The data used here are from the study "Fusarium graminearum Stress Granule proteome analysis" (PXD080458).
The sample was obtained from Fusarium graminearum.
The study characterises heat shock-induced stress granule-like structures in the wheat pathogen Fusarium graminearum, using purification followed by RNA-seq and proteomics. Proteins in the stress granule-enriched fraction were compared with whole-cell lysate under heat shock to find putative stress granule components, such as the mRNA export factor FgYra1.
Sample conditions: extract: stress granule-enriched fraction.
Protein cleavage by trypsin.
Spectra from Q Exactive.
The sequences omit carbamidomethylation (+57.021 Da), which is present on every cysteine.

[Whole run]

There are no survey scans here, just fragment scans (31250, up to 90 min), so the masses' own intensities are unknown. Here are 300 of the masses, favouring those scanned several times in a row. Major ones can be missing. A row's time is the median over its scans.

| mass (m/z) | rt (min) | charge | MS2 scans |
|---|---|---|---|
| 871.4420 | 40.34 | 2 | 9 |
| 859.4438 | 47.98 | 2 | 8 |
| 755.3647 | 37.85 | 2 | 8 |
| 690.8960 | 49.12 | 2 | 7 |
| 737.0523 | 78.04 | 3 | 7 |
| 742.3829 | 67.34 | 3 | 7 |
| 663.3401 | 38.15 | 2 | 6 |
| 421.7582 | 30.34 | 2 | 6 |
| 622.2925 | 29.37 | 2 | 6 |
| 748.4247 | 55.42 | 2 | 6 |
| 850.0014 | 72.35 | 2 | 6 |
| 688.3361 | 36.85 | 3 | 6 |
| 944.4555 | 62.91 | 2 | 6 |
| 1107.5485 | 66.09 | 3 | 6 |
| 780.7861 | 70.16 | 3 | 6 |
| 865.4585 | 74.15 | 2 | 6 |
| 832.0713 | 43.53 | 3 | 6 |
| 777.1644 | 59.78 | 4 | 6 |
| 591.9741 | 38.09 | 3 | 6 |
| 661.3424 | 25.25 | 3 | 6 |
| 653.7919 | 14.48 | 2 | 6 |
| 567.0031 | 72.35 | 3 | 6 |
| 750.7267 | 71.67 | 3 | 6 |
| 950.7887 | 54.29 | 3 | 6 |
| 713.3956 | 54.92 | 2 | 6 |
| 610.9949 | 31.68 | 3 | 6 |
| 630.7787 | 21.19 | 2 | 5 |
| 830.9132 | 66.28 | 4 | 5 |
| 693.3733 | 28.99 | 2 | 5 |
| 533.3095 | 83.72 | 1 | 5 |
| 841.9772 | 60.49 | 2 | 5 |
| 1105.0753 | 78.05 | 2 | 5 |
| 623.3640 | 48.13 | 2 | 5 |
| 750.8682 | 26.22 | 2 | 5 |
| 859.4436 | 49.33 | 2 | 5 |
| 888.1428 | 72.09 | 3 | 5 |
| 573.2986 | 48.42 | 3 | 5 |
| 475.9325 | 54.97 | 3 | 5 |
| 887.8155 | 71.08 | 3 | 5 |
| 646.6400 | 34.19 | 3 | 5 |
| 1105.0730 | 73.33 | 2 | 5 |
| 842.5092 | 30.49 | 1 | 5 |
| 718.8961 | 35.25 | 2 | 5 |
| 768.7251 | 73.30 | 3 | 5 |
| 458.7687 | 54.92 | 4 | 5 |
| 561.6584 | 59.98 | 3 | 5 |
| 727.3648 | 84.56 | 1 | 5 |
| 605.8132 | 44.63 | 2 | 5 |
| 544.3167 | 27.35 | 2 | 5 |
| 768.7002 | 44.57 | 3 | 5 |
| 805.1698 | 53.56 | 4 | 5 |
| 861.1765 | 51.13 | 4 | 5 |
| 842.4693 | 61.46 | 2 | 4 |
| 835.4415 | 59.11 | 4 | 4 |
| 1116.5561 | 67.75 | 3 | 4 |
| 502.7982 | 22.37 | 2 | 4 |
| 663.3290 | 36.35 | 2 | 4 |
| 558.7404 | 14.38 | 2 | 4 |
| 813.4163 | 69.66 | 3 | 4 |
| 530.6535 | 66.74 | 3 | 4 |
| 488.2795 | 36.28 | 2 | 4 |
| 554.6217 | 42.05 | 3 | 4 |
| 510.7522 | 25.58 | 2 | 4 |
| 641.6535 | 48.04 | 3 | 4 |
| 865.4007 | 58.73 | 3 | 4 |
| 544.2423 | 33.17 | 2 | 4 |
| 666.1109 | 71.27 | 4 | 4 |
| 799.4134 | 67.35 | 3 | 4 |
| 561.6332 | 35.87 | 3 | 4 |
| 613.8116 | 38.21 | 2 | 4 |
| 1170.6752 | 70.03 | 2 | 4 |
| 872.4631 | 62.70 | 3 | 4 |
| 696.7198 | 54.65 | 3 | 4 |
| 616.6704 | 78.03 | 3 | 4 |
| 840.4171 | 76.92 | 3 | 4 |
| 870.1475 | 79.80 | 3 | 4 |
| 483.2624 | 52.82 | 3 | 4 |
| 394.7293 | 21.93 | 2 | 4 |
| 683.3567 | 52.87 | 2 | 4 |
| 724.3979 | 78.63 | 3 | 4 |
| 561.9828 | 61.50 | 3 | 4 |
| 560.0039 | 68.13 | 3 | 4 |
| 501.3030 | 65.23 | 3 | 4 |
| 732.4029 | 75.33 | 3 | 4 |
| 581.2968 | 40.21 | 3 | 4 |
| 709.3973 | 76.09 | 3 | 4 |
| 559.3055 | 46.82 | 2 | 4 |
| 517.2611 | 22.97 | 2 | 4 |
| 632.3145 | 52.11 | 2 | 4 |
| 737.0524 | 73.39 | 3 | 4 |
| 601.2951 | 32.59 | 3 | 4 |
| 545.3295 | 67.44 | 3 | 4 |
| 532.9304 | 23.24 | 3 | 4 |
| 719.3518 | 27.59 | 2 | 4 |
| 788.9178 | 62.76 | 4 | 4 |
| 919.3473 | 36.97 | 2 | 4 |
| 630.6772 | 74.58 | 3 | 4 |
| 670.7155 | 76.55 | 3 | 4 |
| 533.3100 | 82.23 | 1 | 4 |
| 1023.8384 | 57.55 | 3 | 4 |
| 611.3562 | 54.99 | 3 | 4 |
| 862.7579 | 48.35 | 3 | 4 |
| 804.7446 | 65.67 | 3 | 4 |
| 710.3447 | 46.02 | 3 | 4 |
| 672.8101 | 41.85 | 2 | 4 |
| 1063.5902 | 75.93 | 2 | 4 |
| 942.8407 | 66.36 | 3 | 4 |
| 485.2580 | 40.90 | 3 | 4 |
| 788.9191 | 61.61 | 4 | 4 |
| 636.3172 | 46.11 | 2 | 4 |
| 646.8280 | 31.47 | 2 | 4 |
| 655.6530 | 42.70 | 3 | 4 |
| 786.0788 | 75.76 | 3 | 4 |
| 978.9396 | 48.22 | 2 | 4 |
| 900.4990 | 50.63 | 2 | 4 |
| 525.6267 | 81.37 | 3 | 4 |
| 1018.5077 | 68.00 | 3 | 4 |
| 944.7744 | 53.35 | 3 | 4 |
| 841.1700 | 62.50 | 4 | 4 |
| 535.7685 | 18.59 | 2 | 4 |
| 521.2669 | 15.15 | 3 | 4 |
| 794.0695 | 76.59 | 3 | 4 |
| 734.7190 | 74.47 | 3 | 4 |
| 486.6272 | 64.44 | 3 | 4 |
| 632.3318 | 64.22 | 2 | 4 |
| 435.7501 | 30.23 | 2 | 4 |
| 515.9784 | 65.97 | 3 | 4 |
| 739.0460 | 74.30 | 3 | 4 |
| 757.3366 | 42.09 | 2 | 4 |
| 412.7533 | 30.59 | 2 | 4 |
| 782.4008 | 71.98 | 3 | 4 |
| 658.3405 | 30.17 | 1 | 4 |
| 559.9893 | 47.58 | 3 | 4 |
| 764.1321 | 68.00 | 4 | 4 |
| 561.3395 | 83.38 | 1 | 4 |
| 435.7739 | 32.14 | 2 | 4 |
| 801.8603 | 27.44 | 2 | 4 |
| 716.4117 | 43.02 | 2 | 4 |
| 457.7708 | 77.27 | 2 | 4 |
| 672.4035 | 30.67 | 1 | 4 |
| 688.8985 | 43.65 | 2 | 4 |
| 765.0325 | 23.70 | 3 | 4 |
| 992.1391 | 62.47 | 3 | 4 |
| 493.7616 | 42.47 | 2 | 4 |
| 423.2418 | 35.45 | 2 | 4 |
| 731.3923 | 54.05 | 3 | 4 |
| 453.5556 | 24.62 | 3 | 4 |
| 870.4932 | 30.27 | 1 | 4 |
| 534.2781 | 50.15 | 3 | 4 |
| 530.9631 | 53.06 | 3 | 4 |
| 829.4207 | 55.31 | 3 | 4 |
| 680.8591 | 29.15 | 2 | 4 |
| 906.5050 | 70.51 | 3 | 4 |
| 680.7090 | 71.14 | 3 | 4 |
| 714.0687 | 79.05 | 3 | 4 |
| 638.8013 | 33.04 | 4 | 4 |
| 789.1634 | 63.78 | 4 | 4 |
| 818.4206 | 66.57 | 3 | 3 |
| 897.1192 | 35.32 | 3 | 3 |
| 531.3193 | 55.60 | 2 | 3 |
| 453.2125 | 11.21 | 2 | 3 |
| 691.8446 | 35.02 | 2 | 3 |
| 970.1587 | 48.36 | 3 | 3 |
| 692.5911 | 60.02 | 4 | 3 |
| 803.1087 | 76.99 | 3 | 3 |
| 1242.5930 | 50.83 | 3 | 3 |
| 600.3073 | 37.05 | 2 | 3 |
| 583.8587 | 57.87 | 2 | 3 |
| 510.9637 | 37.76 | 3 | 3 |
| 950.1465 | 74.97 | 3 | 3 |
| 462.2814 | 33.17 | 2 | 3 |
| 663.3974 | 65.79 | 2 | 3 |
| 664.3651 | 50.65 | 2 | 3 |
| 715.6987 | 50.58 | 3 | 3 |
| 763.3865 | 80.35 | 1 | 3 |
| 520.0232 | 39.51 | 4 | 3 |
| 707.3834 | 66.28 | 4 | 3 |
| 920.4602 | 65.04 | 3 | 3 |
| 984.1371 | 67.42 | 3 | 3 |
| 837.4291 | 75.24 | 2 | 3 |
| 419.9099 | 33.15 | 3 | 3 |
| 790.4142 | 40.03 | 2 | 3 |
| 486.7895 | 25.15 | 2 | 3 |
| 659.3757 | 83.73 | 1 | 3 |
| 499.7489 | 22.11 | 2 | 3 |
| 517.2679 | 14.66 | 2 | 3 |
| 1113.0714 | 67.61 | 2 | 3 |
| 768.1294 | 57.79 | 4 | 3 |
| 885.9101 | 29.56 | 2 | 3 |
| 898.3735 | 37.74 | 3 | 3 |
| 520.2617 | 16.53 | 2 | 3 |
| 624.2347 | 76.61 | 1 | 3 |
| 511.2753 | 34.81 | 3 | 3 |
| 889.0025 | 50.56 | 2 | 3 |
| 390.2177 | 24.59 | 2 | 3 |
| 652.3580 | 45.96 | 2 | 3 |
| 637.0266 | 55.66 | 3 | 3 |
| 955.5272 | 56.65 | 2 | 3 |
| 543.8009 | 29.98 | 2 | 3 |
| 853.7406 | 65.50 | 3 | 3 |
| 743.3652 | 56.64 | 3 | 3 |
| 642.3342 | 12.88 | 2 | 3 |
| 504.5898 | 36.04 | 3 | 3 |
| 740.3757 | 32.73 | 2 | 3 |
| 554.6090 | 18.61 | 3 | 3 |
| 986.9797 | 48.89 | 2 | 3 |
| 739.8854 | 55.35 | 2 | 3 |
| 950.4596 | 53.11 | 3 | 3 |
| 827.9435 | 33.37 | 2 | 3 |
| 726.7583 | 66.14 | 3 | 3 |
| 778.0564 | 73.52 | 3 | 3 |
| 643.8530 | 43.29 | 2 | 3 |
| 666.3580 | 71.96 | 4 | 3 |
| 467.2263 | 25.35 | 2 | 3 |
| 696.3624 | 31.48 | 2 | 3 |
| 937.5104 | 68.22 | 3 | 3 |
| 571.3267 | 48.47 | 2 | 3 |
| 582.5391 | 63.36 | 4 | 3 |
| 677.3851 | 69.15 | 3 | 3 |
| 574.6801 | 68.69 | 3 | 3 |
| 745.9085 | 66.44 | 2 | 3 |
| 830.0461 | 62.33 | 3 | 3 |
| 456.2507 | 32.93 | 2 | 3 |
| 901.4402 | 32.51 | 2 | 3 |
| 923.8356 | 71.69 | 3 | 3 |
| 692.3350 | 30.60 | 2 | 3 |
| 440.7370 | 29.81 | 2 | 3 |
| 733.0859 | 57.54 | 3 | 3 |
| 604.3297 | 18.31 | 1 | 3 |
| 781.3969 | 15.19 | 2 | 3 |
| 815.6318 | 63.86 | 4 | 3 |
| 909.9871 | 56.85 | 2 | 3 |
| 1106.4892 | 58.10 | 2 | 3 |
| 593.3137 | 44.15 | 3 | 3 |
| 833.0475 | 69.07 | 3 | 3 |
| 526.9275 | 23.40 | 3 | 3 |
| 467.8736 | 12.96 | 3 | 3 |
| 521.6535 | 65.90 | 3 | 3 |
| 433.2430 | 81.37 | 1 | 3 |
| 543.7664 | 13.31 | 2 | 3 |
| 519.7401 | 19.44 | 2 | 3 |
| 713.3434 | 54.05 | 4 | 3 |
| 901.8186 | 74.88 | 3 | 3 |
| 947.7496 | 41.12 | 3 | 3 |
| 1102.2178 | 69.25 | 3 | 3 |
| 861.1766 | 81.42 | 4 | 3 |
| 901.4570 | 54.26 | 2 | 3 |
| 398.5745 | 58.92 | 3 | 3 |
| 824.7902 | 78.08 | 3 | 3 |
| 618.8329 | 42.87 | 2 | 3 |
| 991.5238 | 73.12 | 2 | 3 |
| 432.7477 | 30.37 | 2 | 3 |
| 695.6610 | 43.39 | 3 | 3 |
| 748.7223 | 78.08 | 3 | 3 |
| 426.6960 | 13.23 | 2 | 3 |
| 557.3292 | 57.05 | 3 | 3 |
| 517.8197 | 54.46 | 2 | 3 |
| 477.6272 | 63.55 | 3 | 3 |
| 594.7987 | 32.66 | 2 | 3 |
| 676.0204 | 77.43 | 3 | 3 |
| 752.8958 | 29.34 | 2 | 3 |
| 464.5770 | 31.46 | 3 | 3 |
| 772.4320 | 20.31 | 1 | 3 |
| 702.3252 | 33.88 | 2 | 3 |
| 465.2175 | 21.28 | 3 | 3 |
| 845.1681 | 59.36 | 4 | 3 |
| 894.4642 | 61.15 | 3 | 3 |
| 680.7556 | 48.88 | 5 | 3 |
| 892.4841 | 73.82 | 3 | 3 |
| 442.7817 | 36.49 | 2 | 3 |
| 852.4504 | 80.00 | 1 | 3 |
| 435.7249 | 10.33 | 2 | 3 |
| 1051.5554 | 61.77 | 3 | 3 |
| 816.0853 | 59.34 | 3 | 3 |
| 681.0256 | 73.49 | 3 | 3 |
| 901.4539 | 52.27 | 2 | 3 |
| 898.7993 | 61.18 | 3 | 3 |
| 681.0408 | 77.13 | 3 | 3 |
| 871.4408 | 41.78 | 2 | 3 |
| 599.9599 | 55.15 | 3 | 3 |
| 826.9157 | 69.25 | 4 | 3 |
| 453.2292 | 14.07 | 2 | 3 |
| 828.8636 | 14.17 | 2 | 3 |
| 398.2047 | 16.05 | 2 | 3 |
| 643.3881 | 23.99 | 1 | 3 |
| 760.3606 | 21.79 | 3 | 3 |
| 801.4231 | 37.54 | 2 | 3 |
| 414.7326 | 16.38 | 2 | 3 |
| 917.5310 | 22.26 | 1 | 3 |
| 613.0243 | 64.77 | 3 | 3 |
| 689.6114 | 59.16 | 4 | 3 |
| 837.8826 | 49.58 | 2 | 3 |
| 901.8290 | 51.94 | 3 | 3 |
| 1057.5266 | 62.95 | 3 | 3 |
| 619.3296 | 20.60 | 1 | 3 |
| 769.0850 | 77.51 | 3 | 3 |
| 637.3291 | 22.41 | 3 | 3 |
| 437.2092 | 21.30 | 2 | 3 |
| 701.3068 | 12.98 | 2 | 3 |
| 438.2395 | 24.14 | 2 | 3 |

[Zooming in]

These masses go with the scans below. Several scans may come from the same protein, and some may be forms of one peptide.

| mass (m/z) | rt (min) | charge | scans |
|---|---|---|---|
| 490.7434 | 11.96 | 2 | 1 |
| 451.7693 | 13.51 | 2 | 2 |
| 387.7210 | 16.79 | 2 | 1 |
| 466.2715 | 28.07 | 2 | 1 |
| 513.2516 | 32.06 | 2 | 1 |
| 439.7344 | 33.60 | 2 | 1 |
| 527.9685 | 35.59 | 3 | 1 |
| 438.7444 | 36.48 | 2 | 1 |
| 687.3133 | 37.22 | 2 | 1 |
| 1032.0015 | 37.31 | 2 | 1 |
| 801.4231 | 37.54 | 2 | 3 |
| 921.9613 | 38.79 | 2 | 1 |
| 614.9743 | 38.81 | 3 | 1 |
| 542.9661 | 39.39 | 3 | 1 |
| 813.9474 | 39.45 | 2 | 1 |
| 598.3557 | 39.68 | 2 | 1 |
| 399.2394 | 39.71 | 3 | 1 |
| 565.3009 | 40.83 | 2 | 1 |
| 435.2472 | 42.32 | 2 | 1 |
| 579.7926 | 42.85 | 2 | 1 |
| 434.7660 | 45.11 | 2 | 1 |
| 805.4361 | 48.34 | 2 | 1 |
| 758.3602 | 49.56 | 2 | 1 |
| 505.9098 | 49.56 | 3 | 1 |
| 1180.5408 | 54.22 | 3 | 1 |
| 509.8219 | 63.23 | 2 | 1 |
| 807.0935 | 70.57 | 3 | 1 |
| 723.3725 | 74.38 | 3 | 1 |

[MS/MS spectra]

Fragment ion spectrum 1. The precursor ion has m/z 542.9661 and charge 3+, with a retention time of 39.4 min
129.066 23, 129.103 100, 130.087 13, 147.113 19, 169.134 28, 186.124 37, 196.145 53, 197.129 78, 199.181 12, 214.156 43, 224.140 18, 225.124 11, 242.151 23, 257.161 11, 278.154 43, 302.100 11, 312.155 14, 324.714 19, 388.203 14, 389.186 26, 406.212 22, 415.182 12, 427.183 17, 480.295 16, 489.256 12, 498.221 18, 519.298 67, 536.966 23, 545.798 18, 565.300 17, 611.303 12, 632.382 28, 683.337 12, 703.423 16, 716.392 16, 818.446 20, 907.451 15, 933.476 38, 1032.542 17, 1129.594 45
Likeliest peptide: QIAGKPVDDAILQMK, probability 99%
Annotation: y1+ at 147.113; y2+ at 278.154; y3+ at 406.212; y4+ at 519.298; y5+ at 632.382; y6+ at 703.423; y7+ at 818.446; y8+ at 933.476; y9+ at 1032.542; y10+ at 1129.594; y10++ at 565.300; b2+ at 242.151; y1-H2O+ at 129.103; y1-NH3+ at 130.087; y3-H2O+ at 388.203; y3-NH3+ at 389.186; b2-H2O+ at 224.140; b2-NH3+ at 225.124; b5-H2O+ at 480.295; b9-NH3+ at 907.451; b10-H2O++ at 489.256; b11-H2O++ at 545.798; a2+ at 214.156; p-H2O+++ at 536.966; int. AG at 129.066; int. PV-CO at 169.134; int. GK at 186.124; int. PV at 197.129; int. AGK at 257.161; int. DDA at 302.100; int. PVD at 312.155; int. DDAI at 415.182; int. PVDD at 427.183; int. PVDDA at 498.221; int. PVDDAI at 611.303

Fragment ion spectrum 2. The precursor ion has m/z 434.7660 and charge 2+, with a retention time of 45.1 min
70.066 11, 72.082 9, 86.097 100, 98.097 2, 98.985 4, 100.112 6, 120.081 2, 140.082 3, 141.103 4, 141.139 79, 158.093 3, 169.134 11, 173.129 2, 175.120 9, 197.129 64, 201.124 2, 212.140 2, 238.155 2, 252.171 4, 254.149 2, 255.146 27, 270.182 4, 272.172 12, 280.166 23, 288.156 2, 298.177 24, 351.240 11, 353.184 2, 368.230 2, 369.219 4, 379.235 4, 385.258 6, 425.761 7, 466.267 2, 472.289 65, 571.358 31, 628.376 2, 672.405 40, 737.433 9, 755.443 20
Likeliest peptide: LTPATLPR, probability 75%
Annotation: y1+ at 175.120; y2+ at 272.172; y3+ at 385.258; y7+ at 755.443; y1-NH3+ at 158.093; y2-NH3+ at 255.146; y3-NH3+ at 368.230; y7-H2O+ at 737.433; y7-H2O++ at 369.219; b2-H2O+ at 197.129; b5-H2O+ at 466.267; p-H2O++ at 425.761; immonium P at 70.066; immonium L/I at 86.097

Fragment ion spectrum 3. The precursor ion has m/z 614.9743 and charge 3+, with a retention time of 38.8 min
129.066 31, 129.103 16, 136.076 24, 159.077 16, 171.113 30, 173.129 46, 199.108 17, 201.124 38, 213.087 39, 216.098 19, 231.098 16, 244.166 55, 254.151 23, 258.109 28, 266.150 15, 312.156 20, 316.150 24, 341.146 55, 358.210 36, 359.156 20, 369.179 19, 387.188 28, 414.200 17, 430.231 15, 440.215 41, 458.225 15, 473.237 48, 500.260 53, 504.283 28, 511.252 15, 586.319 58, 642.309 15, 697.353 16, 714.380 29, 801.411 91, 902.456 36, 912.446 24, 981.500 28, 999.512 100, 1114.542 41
Likeliest peptide: GAETVASLDPTSQLDNPK, probability 99%
Annotation: y2+ at 244.166; y3+ at 358.210; y4+ at 473.237; y5+ at 586.319; y6+ at 714.380; y7+ at 801.411; y8+ at 902.456; y9+ at 999.512; y9++ at 500.260; y10+ at 1114.542; b2+ at 129.066; b3+ at 258.109; b4+ at 359.156; b5+ at 458.225; y1-H2O+ at 129.103; y6-NH3+ at 697.353; y9-H2O+ at 981.500; b4-H2O+ at 341.146; b5-H2O+ at 440.215; b6-H2O+ at 511.252; a5+ at 430.231; int. AS at 159.077; int. VA at 171.113; int. TV-CO at 173.129; int. PT at 199.108; int. TV at 201.124; int. DP at 213.087; int. SQ at 216.098; int. ET at 231.098; int. SLD at 316.150; int. ASLD at 387.188; int. PTSQ at 414.200; int. PTSQLD at 642.309

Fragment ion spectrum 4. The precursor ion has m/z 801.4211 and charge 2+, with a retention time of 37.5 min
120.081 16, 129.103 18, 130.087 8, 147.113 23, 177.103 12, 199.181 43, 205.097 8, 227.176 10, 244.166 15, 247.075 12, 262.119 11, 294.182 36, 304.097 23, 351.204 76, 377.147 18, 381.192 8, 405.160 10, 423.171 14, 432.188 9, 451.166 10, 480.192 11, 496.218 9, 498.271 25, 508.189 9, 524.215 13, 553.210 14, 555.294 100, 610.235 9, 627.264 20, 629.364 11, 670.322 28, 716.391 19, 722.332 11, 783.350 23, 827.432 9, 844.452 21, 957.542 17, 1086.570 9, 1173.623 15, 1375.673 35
Likeliest peptide: no peptide assigned

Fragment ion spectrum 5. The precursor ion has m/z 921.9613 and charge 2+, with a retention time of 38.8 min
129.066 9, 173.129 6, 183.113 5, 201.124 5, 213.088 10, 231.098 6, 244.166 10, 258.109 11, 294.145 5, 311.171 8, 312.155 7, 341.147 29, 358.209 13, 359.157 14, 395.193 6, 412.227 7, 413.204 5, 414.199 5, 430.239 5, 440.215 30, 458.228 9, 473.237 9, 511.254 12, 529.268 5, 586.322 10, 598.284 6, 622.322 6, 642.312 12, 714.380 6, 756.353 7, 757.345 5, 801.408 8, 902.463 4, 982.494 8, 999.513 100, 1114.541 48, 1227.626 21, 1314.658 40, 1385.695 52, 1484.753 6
Same neutral mass as scan 3, at another charge and at about the same time. The peaks in common include that scan's y3+, y4+, y5+, y6+, y7+, y8+, y9+ and y10+.
Likeliest peptide: GAETVASLDPTSQLDNPK, probability 99%
Annotation: y2+ at 244.166; y3+ at 358.209; y4+ at 473.237; y5+ at 586.322; y6+ at 714.380; y7+ at 801.408; y8+ at 902.463; y9+ at 999.513; y10+ at 1114.541; y11+ at 1227.626; y12+ at 1314.658; y13+ at 1385.695; y14+ at 1484.753; b2+ at 129.066; b3+ at 258.109; b4+ at 359.157; b5+ at 458.228; b6+ at 529.268; y9-NH3+ at 982.494; b4-H2O+ at 341.147; b5-H2O+ at 440.215; b6-H2O+ at 511.254; b7-H2O+ at 598.284; int. TV-CO at 173.129; int. TV-H2O at 183.113; int. TV at 201.124; int. DP at 213.088; int. ET at 231.098; int. SLDP at 413.204; int. PTSQ at 414.199; int. PTSQLD at 642.312

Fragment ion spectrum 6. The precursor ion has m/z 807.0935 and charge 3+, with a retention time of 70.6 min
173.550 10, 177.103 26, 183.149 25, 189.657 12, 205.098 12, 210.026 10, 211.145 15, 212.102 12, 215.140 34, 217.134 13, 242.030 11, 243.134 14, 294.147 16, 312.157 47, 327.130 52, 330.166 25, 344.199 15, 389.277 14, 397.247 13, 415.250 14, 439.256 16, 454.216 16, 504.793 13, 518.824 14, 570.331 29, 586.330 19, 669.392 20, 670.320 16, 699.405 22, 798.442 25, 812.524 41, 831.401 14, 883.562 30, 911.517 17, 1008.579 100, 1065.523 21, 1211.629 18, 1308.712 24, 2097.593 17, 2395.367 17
Likeliest peptide: EISLPNDPFVNGQPLEVFLYK, probability 90%
Annotation: y4+ at 570.331; y5+ at 669.392; y6+ at 798.442; y7+ at 911.517; y8+ at 1008.579; y8++ at 504.793; b2+ at 243.134; b3+ at 330.166; b3-H2O+ at 312.157; a2+ at 215.140; int. PND at 327.130; int. PFV at 344.199; int. PLEV at 439.256; int. PNDPFV at 670.320; int. PLEVFL at 699.405

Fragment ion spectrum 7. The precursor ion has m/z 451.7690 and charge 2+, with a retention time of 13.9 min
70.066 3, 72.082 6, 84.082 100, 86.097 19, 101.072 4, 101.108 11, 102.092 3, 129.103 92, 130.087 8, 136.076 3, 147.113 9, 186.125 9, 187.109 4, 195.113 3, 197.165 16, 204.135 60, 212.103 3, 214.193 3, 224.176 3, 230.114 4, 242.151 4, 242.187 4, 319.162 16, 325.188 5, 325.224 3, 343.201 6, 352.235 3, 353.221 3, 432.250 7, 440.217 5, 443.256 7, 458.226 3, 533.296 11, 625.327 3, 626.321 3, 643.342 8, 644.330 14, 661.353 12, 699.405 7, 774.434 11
Likeliest peptide: KIQTIDGK, probability 99%
Annotation: y1+ at 147.113; y2+ at 204.135; y3+ at 319.162; y4+ at 432.250; y5+ at 533.296; y6+ at 661.353; y7+ at 774.434; b2+ at 242.187; b6+ at 699.405; y1-H2O+ at 129.103; y1-NH3+ at 130.087; y2-H2O+ at 186.125; y2-NH3+ at 187.109; y6-H2O+ at 643.342; y6-NH3+ at 644.330; b2-H2O+ at 224.176; b3-H2O+ at 352.235; b3-NH3+ at 353.221; a1+ at 101.108; a2+ at 214.193; p-NH3++ at 443.256; int. QT-H2O at 212.103; int. QT at 230.114; int. IQ at 242.151; int. IQT-H2O at 325.188; int. IQT at 343.201; int. QTID at 458.226; immonium K-NH3 at 84.082; immonium L/I at 86.097; immonium Q at 101.072

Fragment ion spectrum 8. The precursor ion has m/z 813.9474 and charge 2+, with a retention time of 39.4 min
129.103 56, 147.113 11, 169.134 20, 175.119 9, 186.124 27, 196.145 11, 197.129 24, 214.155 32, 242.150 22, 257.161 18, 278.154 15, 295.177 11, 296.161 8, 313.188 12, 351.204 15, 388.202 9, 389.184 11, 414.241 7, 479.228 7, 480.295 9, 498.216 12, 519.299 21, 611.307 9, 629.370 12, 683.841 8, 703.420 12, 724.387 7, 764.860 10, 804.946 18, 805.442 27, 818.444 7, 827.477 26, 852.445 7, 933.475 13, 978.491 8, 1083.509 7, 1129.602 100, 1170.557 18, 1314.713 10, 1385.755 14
Same neutral mass as scan 1, at another charge and at about the same time. Recurring here: that scan's b2+, y1+, y2+, y4+, y6+, y7+, y8+ and y10+.
Likeliest peptide: QIAGKPVDDAILQMK, probability 99%
Annotation: y1+ at 147.113; y2+ at 278.154; y4+ at 519.299; y6+ at 703.420; y7+ at 818.444; y8+ at 933.475; y10+ at 1129.602; y12+ at 1314.713; y13+ at 1385.755; b2+ at 242.150; b3+ at 313.188; y1-H2O+ at 129.103; y3-H2O+ at 388.202; y3-NH3+ at 389.184; b3-H2O+ at 295.177; b3-NH3+ at 296.161; b5-H2O+ at 480.295; b10-NH3+ at 978.491; a2+ at 214.155; p-H2O++ at 804.946; p-NH3++ at 805.442; int. PV-CO at 169.134; int. GK at 186.124; int. PV at 197.129; int. AGK at 257.161; int. PVDDAI at 611.307

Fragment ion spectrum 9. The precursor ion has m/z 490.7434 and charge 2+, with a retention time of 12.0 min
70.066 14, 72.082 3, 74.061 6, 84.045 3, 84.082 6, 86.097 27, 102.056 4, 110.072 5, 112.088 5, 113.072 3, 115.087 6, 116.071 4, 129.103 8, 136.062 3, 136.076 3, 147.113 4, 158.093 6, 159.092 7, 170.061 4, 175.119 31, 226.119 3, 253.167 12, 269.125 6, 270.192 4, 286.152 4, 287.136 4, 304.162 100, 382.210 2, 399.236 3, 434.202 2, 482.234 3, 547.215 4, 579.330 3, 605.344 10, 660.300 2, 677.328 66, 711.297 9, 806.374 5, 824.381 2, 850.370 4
Likeliest peptide: IREYDER, probability 99%
Annotation: y1+ at 175.119; y2+ at 304.162; y5+ at 711.297; y6++ at 434.202; b2+ at 270.192; b3+ at 399.236; b5+ at 677.328; b6+ at 806.374; y1-NH3+ at 158.093; y2-H2O+ at 286.152; y2-NH3+ at 287.136; y6-NH3+ at 850.370; b2-NH3+ at 253.167; b3-NH3+ at 382.210; b5-NH3+ at 660.300; p-NH3++ at 482.234; immonium E-H2O at 84.045; immonium L/I at 86.097; immonium E at 102.056; immonium R-NH3 at 112.088; immonium Y at 136.076

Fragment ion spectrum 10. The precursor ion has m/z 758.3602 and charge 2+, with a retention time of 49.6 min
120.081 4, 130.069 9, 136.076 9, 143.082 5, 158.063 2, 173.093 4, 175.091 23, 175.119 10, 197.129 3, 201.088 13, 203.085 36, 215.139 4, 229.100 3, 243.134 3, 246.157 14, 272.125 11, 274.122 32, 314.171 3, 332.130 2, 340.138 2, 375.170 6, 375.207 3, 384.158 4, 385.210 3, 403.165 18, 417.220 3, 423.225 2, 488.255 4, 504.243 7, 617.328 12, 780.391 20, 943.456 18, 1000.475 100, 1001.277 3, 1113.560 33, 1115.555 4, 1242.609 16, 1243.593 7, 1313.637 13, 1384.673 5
Likeliest peptide: MAAEIGYYLEEAR, probability 99%
Annotation: y1+ at 175.119; y2+ at 246.157; y4+ at 504.243; y5+ at 617.328; y6+ at 780.391; y7+ at 943.456; y8+ at 1000.475; y9+ at 1113.560; y10+ at 1242.609; y11+ at 1313.637; y12+ at 1384.673; b2+ at 203.085; b3+ at 274.122; b4+ at 403.165; a2+ at 175.091; a4+ at 375.170; int. AA at 143.082; int. AE-CO at 173.093; int. AE at 201.088; int. EI-CO at 215.139; int. EI at 243.134; int. AAE at 272.125; int. AEI at 314.171; int. GYY at 384.158; int. AAEI at 385.210; immonium Y at 136.076

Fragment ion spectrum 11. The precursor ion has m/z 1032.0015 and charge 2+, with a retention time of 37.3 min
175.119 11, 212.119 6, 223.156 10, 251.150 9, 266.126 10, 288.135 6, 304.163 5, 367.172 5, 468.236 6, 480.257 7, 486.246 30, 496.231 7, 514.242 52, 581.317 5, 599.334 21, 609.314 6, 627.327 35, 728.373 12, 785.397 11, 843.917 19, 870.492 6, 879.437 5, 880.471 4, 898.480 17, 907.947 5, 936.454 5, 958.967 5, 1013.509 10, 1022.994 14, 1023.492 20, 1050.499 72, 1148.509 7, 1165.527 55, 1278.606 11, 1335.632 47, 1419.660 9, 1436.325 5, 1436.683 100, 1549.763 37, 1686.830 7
Likeliest peptide: unknown

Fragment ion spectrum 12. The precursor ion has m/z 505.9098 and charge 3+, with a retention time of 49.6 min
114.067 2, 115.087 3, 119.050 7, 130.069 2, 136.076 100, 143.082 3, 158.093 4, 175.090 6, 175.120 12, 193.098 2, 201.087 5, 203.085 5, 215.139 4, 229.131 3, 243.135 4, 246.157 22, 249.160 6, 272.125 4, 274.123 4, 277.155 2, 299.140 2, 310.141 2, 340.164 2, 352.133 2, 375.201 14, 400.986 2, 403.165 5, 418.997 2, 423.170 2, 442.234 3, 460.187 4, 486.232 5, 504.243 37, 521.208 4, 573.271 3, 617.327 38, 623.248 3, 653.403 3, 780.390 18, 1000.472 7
The same neutral mass as scan 10, in a different charge state and at about the same time. Recurring here: scan 10's b3+, b4+, y1+, y2+, y4+, y5+, y6+ and y8+.
Likeliest peptide: MAAEIGYYLEEAR, probability 99%
Annotation: y1+ at 175.120; y2+ at 246.157; y3+ at 375.201; y4+ at 504.243; y5+ at 617.327; y6+ at 780.390; y8+ at 1000.472; b2+ at 203.085; b3+ at 274.123; b4+ at 403.165; b6+ at 573.271; y1-NH3+ at 158.093; y2-NH3+ at 229.131; y4-H2O+ at 486.232; a2+ at 175.090; int. AA-CO at 115.087; int. AA at 143.082; int. AE at 201.087; int. EI-CO at 215.139; int. EI at 243.135; int. YL-CO at 249.160; int. AAE at 272.125; int. YL at 277.155; immonium Y at 136.076

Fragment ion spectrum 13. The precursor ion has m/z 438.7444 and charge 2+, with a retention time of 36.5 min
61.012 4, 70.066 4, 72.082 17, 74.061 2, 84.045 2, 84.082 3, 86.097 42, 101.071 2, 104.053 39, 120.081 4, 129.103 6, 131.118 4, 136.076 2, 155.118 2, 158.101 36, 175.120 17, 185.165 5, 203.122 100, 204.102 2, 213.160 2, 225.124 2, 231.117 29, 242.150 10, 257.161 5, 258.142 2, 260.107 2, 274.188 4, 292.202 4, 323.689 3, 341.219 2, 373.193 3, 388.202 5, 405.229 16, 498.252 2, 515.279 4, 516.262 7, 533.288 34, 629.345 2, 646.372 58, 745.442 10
Likeliest peptide: MVIQMVR, probability 99%
Annotation: y1+ at 175.120; y2+ at 274.188; y3+ at 405.229; y4+ at 533.288; y5+ at 646.372; y5++ at 323.689; y6+ at 745.442; b2+ at 231.117; y2-NH3+ at 257.161; y3-NH3+ at 388.202; y4-H2O+ at 515.279; y4-NH3+ at 516.262; y5-NH3+ at 629.345; a2+ at 203.122; int. VI-CO at 185.165; int. VI at 213.160; int. IQ at 242.150; int. QM at 260.107; int. VIQ at 341.219; int. IQM at 373.193; immonium V at 72.082; immonium Q-NH3 at 84.045; immonium L/I at 86.097; immonium Q at 101.071; immonium M at 104.053

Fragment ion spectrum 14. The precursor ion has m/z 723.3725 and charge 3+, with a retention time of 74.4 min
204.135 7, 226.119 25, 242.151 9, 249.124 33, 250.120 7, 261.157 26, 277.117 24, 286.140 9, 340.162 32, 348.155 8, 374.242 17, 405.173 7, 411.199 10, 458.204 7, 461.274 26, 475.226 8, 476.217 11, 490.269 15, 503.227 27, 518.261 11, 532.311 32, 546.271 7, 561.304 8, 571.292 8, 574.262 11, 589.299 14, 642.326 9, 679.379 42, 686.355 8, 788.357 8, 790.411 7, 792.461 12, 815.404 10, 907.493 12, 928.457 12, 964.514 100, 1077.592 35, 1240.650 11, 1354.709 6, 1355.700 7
Likeliest peptide: unassigned

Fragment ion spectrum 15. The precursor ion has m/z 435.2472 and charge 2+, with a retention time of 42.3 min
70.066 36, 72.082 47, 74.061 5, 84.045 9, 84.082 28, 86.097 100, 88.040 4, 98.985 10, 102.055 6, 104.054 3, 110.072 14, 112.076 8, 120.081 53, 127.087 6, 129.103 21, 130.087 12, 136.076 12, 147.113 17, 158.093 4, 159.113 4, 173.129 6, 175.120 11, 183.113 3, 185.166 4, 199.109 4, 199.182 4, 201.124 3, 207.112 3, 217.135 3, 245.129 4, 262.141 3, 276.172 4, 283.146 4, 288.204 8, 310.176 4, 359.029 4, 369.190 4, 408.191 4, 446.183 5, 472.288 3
Likeliest peptide: unidentified

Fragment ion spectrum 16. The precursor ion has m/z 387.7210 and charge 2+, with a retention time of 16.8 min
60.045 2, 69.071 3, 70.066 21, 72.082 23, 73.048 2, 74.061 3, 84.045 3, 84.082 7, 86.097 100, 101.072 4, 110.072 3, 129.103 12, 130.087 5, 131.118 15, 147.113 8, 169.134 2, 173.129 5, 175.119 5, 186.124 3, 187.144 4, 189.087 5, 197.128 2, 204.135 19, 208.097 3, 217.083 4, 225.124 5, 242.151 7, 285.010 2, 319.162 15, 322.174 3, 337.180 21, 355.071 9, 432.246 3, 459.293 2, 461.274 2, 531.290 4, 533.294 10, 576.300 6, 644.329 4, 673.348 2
Relative to scan 7, this peptide measures about 128.10 Da lighter. Shared peaks include that scan's y1+, y2+, y3+, y4+ and y5+.
Likeliest peptide: IQTIDGK, probability 99%
Annotation: y1+ at 147.113; y2+ at 204.135; y3+ at 319.162; y4+ at 432.246; y5+ at 533.294; b2+ at 242.151; y1-H2O+ at 129.103; y1-NH3+ at 130.087; y2-H2O+ at 186.124; y6-NH3+ at 644.329; y6-H2O++ at 322.174; b2-NH3+ at 225.124; immonium T at 74.061; immonium Q-NH3 at 84.045; immonium K-NH3 at 84.082; immonium L/I at 86.097; immonium Q at 101.072

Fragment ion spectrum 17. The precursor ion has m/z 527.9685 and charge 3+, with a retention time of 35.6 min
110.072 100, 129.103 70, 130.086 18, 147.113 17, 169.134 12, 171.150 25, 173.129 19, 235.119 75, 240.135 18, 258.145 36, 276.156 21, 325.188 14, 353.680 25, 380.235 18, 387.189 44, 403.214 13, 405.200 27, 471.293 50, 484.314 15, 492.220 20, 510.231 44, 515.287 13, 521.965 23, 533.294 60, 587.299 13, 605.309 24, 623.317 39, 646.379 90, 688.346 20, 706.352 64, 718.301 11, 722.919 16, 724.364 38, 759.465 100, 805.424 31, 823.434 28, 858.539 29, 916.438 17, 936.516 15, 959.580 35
Likeliest peptide: HPSTSLTVLLKEEK, probability 99%
Annotation: y1+ at 147.113; y2+ at 276.156; y3+ at 405.200; y4+ at 533.294; y5+ at 646.379; y6+ at 759.465; y6++ at 380.235; y7+ at 858.539; y8+ at 959.580; y13++ at 722.919; b2+ at 235.119; b5+ at 510.231; b6+ at 623.317; b7+ at 724.364; b8+ at 823.434; b9+ at 936.516; y1-H2O+ at 129.103; y1-NH3+ at 130.086; y2-H2O+ at 258.145; y3-H2O+ at 387.189; y4-H2O+ at 515.287; y8-H2O++ at 471.293; b5-H2O+ at 492.220; b6-H2O+ at 605.309; b7-H2O+ at 706.352; b7-H2O++ at 353.680; b8-H2O+ at 805.424; b8-H2O++ at 403.214; p-H2O+++ at 521.965; int. LLKE at 484.314; immonium H at 110.072

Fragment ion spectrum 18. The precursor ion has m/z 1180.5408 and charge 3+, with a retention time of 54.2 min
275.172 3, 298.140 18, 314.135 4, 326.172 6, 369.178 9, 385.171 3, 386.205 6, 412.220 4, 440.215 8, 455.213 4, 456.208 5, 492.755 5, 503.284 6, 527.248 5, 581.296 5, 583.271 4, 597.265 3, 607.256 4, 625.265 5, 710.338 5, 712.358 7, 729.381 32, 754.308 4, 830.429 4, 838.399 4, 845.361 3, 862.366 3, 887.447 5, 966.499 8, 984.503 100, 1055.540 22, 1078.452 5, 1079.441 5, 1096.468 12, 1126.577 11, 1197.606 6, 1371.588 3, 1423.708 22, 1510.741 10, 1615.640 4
Likeliest peptide: SMYSGVEDNIFQDEIETASPEAAAPGTPEVEQK, probability 99%
Annotation: y2+ at 275.172; y4+ at 503.284; y6+ at 729.381; y7+ at 830.429; y8+ at 887.447; y9+ at 984.503; y9++ at 492.755; y10+ at 1055.540; y11+ at 1126.577; y12+ at 1197.606; y14+ at 1423.708; y14++ at 712.358; y15+ at 1510.741; b6+ at 625.265; b7+ at 754.308; b10+ at 1096.468; b12+ at 1371.588; y3-H2O+ at 386.205; y9-H2O+ at 966.499; b6-H2O+ at 607.256; b10-H2O+ at 1078.452; b10-NH3+ at 1079.441; int. PEA at 298.140; int. SPE at 314.135; int. PEV at 326.172; int. PEAA at 369.178; int. ASPE at 385.171; int. PEAAA at 440.215; int. PEVE at 455.213; int. PGTPEV at 581.296; int. PEVEQ at 583.271

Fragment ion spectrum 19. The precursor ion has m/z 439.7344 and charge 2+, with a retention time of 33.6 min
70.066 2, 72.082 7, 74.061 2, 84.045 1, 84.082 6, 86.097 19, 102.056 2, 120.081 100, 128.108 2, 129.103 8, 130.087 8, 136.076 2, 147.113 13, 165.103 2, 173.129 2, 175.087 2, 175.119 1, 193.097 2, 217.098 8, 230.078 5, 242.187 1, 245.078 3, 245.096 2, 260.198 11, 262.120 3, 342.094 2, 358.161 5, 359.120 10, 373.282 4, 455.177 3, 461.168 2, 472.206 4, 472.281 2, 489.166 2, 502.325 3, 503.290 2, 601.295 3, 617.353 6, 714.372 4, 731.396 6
Likeliest peptide: FNDEILK, probability 99%
Annotation: y1+ at 147.113; y2+ at 260.198; y3+ at 373.282; y4+ at 502.325; y5+ at 617.353; y6+ at 731.396; b2+ at 262.120; y1-H2O+ at 129.103; y1-NH3+ at 130.087; y2-H2O+ at 242.187; y6-NH3+ at 714.372; b2-NH3+ at 245.096; b4-NH3+ at 489.166; int. ND at 230.078; int. DE at 245.078; int. DEI at 358.161; int. NDE at 359.120; int. NDEI at 472.206; immonium E-H2O at 84.045; immonium K-NH3 at 84.082; immonium L/I at 86.097; immonium E at 102.056; immonium F at 120.081

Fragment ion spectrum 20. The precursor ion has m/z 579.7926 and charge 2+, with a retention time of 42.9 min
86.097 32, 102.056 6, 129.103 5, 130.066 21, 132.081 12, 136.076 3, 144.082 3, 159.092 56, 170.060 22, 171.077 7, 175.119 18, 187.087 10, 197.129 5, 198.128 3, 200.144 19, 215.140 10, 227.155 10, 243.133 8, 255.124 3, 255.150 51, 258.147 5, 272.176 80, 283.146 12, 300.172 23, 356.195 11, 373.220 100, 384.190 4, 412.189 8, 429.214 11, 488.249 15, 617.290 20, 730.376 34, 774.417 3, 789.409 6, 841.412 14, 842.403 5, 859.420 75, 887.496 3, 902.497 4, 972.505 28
Likeliest peptide: WLEIEDPTR, probability 99%
Annotation: y1+ at 175.119; y3+ at 373.220; y4+ at 488.249; y5+ at 617.290; y6+ at 730.376; y7+ at 859.420; y8+ at 972.505; b2+ at 300.172; b3+ at 429.214; y3-NH3+ at 356.195; y7-H2O+ at 841.412; a2+ at 272.176; int. LE-CO at 215.140; int. LE at 243.133; immonium L/I at 86.097; immonium E at 102.056; immonium W at 159.092

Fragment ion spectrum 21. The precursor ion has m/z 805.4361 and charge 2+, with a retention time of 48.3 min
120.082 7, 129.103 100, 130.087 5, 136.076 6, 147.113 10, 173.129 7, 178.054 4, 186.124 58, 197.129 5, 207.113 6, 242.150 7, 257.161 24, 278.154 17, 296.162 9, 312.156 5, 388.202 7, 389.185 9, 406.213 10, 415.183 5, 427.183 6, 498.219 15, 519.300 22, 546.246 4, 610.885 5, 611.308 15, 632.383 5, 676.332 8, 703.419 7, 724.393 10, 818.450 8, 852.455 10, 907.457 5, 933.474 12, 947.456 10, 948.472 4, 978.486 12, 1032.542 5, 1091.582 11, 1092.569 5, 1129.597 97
Compared with scan 1, the neutral mass is about 17.02 Da lighter. The peaks in common include scan 1's y3+, y4+, y5+, y6+, y7+, y8+, y9+ and y10+.
Likeliest peptide: (-17.03)-QIAGKPVDDAILQMK, probability 99%
Annotation: y1+ at 147.113; y2+ at 278.154; y3+ at 406.213; y4+ at 519.300; y5+ at 632.383; y6+ at 703.419; y7+ at 818.450; y8+ at 933.474; y9+ at 1032.542; y10+ at 1129.597; b3+ at 296.162; b9+ at 907.457; b10+ at 978.486; b11+ at 1091.582; y1-H2O+ at 129.103; y1-NH3+ at 130.087; y3-NH3+ at 389.185; b2-H2O+ at 207.113; b8-NH3++ at 388.202; a2+ at 197.129; int. GK at 186.124; int. LQ at 242.150; int. AGK at 257.161; int. PVD at 312.156; int. DDAI at 415.183; int. PVDD at 427.183; int. PVDDA at 498.219; int. PVDDAI at 611.308

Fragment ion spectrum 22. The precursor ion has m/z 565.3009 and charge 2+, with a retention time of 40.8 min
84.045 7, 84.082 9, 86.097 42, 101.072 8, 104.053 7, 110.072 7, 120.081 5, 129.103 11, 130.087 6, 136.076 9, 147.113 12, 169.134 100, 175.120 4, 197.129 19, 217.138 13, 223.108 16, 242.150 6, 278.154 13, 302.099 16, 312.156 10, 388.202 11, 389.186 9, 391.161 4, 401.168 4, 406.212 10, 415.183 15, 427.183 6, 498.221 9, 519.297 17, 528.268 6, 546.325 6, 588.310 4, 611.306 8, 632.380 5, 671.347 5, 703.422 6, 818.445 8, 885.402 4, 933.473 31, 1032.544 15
Against scan 1, the neutral mass is about 497.29 Da lighter. Recurring here: that scan's y2+, y3+, y4+, y5+, y6+, y7+, y8+ and y9+.
Likeliest peptide: PVDDAILQMK, probability 99%
Annotation: y1+ at 147.113; y2+ at 278.154; y3+ at 406.212; y4+ at 519.297; y5+ at 632.380; y6+ at 703.422; y7+ at 818.445; y8+ at 933.473; y9+ at 1032.544; b2+ at 197.129; b3+ at 312.156; b4+ at 427.183; b5+ at 498.221; b6+ at 611.306; y1-H2O+ at 129.103; y1-NH3+ at 130.087; y3-H2O+ at 388.202; y3-NH3+ at 389.186; a2+ at 169.134; int. LQ at 242.150; int. DDA at 302.099; int. VDDA at 401.168; int. DDAI at 415.183; immonium Q-NH3 at 84.045; immonium K-NH3 at 84.082; immonium L/I at 86.097; immonium Q at 101.072; immonium M at 104.053

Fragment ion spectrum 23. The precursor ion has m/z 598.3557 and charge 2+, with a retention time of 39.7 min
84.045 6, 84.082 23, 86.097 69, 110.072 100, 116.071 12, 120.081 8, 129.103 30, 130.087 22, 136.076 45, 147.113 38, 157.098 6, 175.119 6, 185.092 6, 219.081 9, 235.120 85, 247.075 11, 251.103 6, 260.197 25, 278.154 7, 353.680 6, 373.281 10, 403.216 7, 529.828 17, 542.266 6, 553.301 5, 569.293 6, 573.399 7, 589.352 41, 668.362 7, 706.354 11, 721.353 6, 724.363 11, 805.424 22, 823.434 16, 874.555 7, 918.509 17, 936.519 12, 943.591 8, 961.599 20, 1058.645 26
Relative to scan 17, the neutral mass is about 386.19 Da lighter. Shared peaks include scan 17's b2+, b7+, b8+, b9+ and y1+. Moved by the same mass, divided by the ion's charge: that scan's y5+ to 260.197 (y2+ here), y6+ to 373.281 (y3+ here), y8+ to 573.399 (y5+ here), y13++ to 529.828 (y10++ here).
Likeliest peptide: HPSTSLTVLLK, probability 99%
Annotation: y1+ at 147.113; y2+ at 260.197; y3+ at 373.281; y5+ at 573.399; y8+ at 874.555; y9+ at 961.599; y10+ at 1058.645; y10++ at 529.828; b2+ at 235.120; b7+ at 724.363; b8+ at 823.434; b9+ at 936.519; y1-H2O+ at 129.103; y1-NH3+ at 130.087; y9-H2O+ at 943.591; b7-H2O+ at 706.354; b7-H2O++ at 353.680; b8-H2O+ at 805.424; b8-H2O++ at 403.216; b9-H2O+ at 918.509; p-H2O++ at 589.352; int. PS-CO at 157.098; int. PS at 185.092; immonium K-NH3 at 84.082; immonium L/I at 86.097; immonium H at 110.072

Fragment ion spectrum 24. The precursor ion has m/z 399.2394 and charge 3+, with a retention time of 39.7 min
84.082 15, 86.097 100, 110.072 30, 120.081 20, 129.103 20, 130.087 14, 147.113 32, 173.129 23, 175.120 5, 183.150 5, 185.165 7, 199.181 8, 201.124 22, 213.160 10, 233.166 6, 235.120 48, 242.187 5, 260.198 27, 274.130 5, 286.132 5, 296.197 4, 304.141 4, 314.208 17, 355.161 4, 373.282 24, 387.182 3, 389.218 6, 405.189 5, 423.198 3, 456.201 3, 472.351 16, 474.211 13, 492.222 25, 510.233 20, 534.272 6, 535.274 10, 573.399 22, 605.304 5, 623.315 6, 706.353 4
The same neutral mass as scan 23, at another charge and at about the same time. Recurring here: that scan's b2+, y1+, y2+, y3+ and y5+.
Likeliest peptide: HPSTSLTVLLK, probability 99%
Annotation: y1+ at 147.113; y2+ at 260.198; y3+ at 373.282; y4+ at 472.351; y5+ at 573.399; b2+ at 235.120; b4+ at 423.198; b5+ at 510.233; b6+ at 623.315; y1-H2O+ at 129.103; y1-NH3+ at 130.087; y2-H2O+ at 242.187; b3-H2O+ at 304.141; b4-H2O+ at 405.189; b5-H2O+ at 492.222; b6-H2O+ at 605.304; b7-H2O+ at 706.353; int. SL-CO at 173.129; int. VL-CO at 185.165; int. SL at 201.124; int. VL at 213.160; int. LTV-H2O at 296.197; int. LTV at 314.208; immonium K-NH3 at 84.082; immonium L/I at 86.097; immonium H at 110.072

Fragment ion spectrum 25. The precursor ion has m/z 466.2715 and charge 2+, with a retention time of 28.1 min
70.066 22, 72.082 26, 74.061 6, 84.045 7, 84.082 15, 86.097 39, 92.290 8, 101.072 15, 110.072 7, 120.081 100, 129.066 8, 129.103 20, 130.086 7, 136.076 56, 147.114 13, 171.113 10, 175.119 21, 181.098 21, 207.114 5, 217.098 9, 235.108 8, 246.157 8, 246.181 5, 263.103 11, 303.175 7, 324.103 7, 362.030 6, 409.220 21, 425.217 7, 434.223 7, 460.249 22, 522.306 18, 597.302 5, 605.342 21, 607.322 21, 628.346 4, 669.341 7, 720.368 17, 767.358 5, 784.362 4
Likeliest peptide: SPKPLFSR, probability 35%
Annotation: y1+ at 175.119; y3+ at 409.220; y4+ at 522.306; immonium P at 70.066; immonium K-NH3 at 84.082; immonium L/I at 86.097; immonium F at 120.081

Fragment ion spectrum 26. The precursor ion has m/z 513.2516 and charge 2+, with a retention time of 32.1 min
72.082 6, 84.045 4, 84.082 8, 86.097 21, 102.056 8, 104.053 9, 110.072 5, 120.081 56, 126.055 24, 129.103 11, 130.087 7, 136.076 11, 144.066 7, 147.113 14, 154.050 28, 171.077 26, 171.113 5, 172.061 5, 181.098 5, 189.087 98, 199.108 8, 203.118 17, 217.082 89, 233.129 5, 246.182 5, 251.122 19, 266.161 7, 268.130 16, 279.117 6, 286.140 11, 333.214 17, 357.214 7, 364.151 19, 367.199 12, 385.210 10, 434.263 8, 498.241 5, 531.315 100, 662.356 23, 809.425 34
Likeliest peptide: SEFMPTSVK, probability 99%
Annotation: y1+ at 147.113; y2+ at 246.182; y3+ at 333.214; y4+ at 434.263; y5+ at 531.315; y5++ at 266.161; y6+ at 662.356; y7+ at 809.425; b2+ at 217.082; b3+ at 364.151; y1-H2O+ at 129.103; y1-NH3+ at 130.087; a2+ at 189.087; int. PT-CO at 171.113; int. PT-H2O at 181.098; int. PT at 199.108; int. FM-CO at 251.122; int. PTS-H2O at 268.130; int. FM at 279.117; int. PTS at 286.140; int. PTSV at 385.210; immonium V at 72.082; immonium E-H2O at 84.045; immonium K-NH3 at 84.082; immonium E at 102.056; immonium M at 104.053; immonium F at 120.081

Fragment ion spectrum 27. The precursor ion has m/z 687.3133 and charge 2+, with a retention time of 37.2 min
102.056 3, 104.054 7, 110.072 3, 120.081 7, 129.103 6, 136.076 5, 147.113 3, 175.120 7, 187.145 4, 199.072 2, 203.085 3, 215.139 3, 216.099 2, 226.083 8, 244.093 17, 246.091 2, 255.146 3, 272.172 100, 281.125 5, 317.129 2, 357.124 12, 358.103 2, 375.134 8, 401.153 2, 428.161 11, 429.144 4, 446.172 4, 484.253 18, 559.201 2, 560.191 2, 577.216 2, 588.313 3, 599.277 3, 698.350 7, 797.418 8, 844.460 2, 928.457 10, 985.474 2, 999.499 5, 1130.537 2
Likeliest peptide: ENMAMVVDPDPR, probability 99%
Annotation: y1+ at 175.120; y2+ at 272.172; y4+ at 484.253; y5+ at 599.277; y6+ at 698.350; y7+ at 797.418; y8+ at 928.457; y9+ at 999.499; y10+ at 1130.537; b2+ at 244.093; b3+ at 375.134; b4+ at 446.172; b5+ at 577.216; y2-NH3+ at 255.146; b2-H2O+ at 226.083; b3-H2O+ at 357.124; b4-H2O+ at 428.161; b4-NH3+ at 429.144; b5-H2O+ at 559.201; b5-NH3+ at 560.191; a1+ at 102.056; a2+ at 216.099; int. MA at 203.085; int. NM at 246.091; int. NMA at 317.129; immonium M at 104.054

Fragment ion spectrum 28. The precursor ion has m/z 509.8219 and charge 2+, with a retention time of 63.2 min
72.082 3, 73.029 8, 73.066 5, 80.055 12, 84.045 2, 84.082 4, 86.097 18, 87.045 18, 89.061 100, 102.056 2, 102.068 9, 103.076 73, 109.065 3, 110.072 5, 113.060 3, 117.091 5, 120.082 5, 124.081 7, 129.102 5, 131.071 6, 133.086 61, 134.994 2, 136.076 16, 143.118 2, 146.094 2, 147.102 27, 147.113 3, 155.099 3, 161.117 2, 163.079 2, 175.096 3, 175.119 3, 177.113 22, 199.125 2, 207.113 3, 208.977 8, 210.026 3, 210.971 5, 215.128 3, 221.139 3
Likeliest peptide: no confident match

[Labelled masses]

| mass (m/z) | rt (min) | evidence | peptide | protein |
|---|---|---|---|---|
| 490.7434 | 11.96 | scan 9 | IREYDER | Mitochondrial large ribosomal subunit (A0A2H3GLV3) |
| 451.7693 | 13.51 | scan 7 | KIQTIDGK | Mitochondrial large ribosomal subunit (A0A2H3GLV3) |
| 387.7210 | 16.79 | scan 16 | IQTIDGK | Mitochondrial large ribosomal subunit (A0A2H3GLV3) |
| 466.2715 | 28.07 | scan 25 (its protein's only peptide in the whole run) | SPKPLFSR (only a guess) | Uncharacterized protein (A0A2H3G372), if the peptide is right (rests on one peptide) |
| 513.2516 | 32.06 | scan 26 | SEFMPTSVK | Mitochondrial large ribosomal subunit (A0A2H3GLV3) |
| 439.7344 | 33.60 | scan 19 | FNDEILK | Mitochondrial large ribosomal subunit (A0A2H3GLV3) |
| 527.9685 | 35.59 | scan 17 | HPSTSLTVLLKEEK | Mitochondrial large ribosomal subunit (A0A2H3GLV3) |
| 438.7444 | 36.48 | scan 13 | MVIQMVR | Mitochondrial large ribosomal subunit (A0A2H3GLV3) |
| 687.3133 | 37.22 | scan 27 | ENMAMVVDPDPR | Mitochondrial large ribosomal subunit (A0A2H3GLV3) |
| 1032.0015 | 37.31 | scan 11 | no label | - |
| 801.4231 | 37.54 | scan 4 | no label | - |
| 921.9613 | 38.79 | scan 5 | GAETVASLDPTSQLDNPK | Mitochondrial large ribosomal subunit (A0A2H3GLV3) |
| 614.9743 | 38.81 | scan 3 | GAETVASLDPTSQLDNPK | Mitochondrial large ribosomal subunit (A0A2H3GLV3) |
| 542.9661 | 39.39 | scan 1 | QIAGKPVDDAILQMK | Mitochondrial large ribosomal subunit (A0A2H3GLV3) |
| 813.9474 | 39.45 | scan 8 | QIAGKPVDDAILQMK | Mitochondrial large ribosomal subunit (A0A2H3GLV3) |
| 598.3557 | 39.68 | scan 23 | HPSTSLTVLLK | Mitochondrial large ribosomal subunit (A0A2H3GLV3) |
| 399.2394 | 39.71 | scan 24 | HPSTSLTVLLK | Mitochondrial large ribosomal subunit (A0A2H3GLV3) |
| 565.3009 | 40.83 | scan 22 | PVDDAILQMK | Mitochondrial large ribosomal subunit (A0A2H3GLV3) |
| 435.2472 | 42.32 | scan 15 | no label | - |
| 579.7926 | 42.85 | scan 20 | WLEIEDPTR | Mitochondrial large ribosomal subunit (A0A2H3GLV3) |
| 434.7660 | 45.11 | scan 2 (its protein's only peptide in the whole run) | LTPATLPR (uncertain) | Zn(2)-C6 fungal-type domain-containing protein (A0A4U9EUW3), if the peptide is right (rests on one peptide) |
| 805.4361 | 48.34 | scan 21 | (-17.03)-QIAGKPVDDAILQMK | Mitochondrial large ribosomal subunit (A0A2H3GLV3) |
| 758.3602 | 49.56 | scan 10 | MAAEIGYYLEEAR | Mitochondrial large ribosomal subunit (A0A2H3GLV3) |
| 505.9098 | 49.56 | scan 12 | MAAEIGYYLEEAR | Mitochondrial large ribosomal subunit (A0A2H3GLV3) |
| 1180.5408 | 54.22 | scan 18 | SMYSGVEDNIFQDEIETASPEAAAPGTPEVEQK | Mitochondrial large ribosomal subunit (A0A2H3GLV3) |
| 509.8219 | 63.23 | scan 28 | no label | - |
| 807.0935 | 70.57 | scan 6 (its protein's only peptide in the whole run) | EISLPNDPFVNGQPLEVFLYK | Protein SIP5 (A0A2H3FMD9) (rests on one peptide) |
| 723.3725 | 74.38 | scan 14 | no label | - |

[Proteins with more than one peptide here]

- Scans 1, 3, 5, 7, 8, 9, 10, 12, 13, 16, 17, 18, 19, 20, 21, 22, 23, 24, 26 and 27: 15 peptides of Mitochondrial large ribosomal subunit (FUG_LOCUS179145, A0A2H3GLV3, Gibberella zeae). These scans cover residues 57-74, 83-115, 118-129, 138-144, 166-174, 182-196, 202-214, 228-234, 238-254, 285-298 and 301-307 of its 334 residues.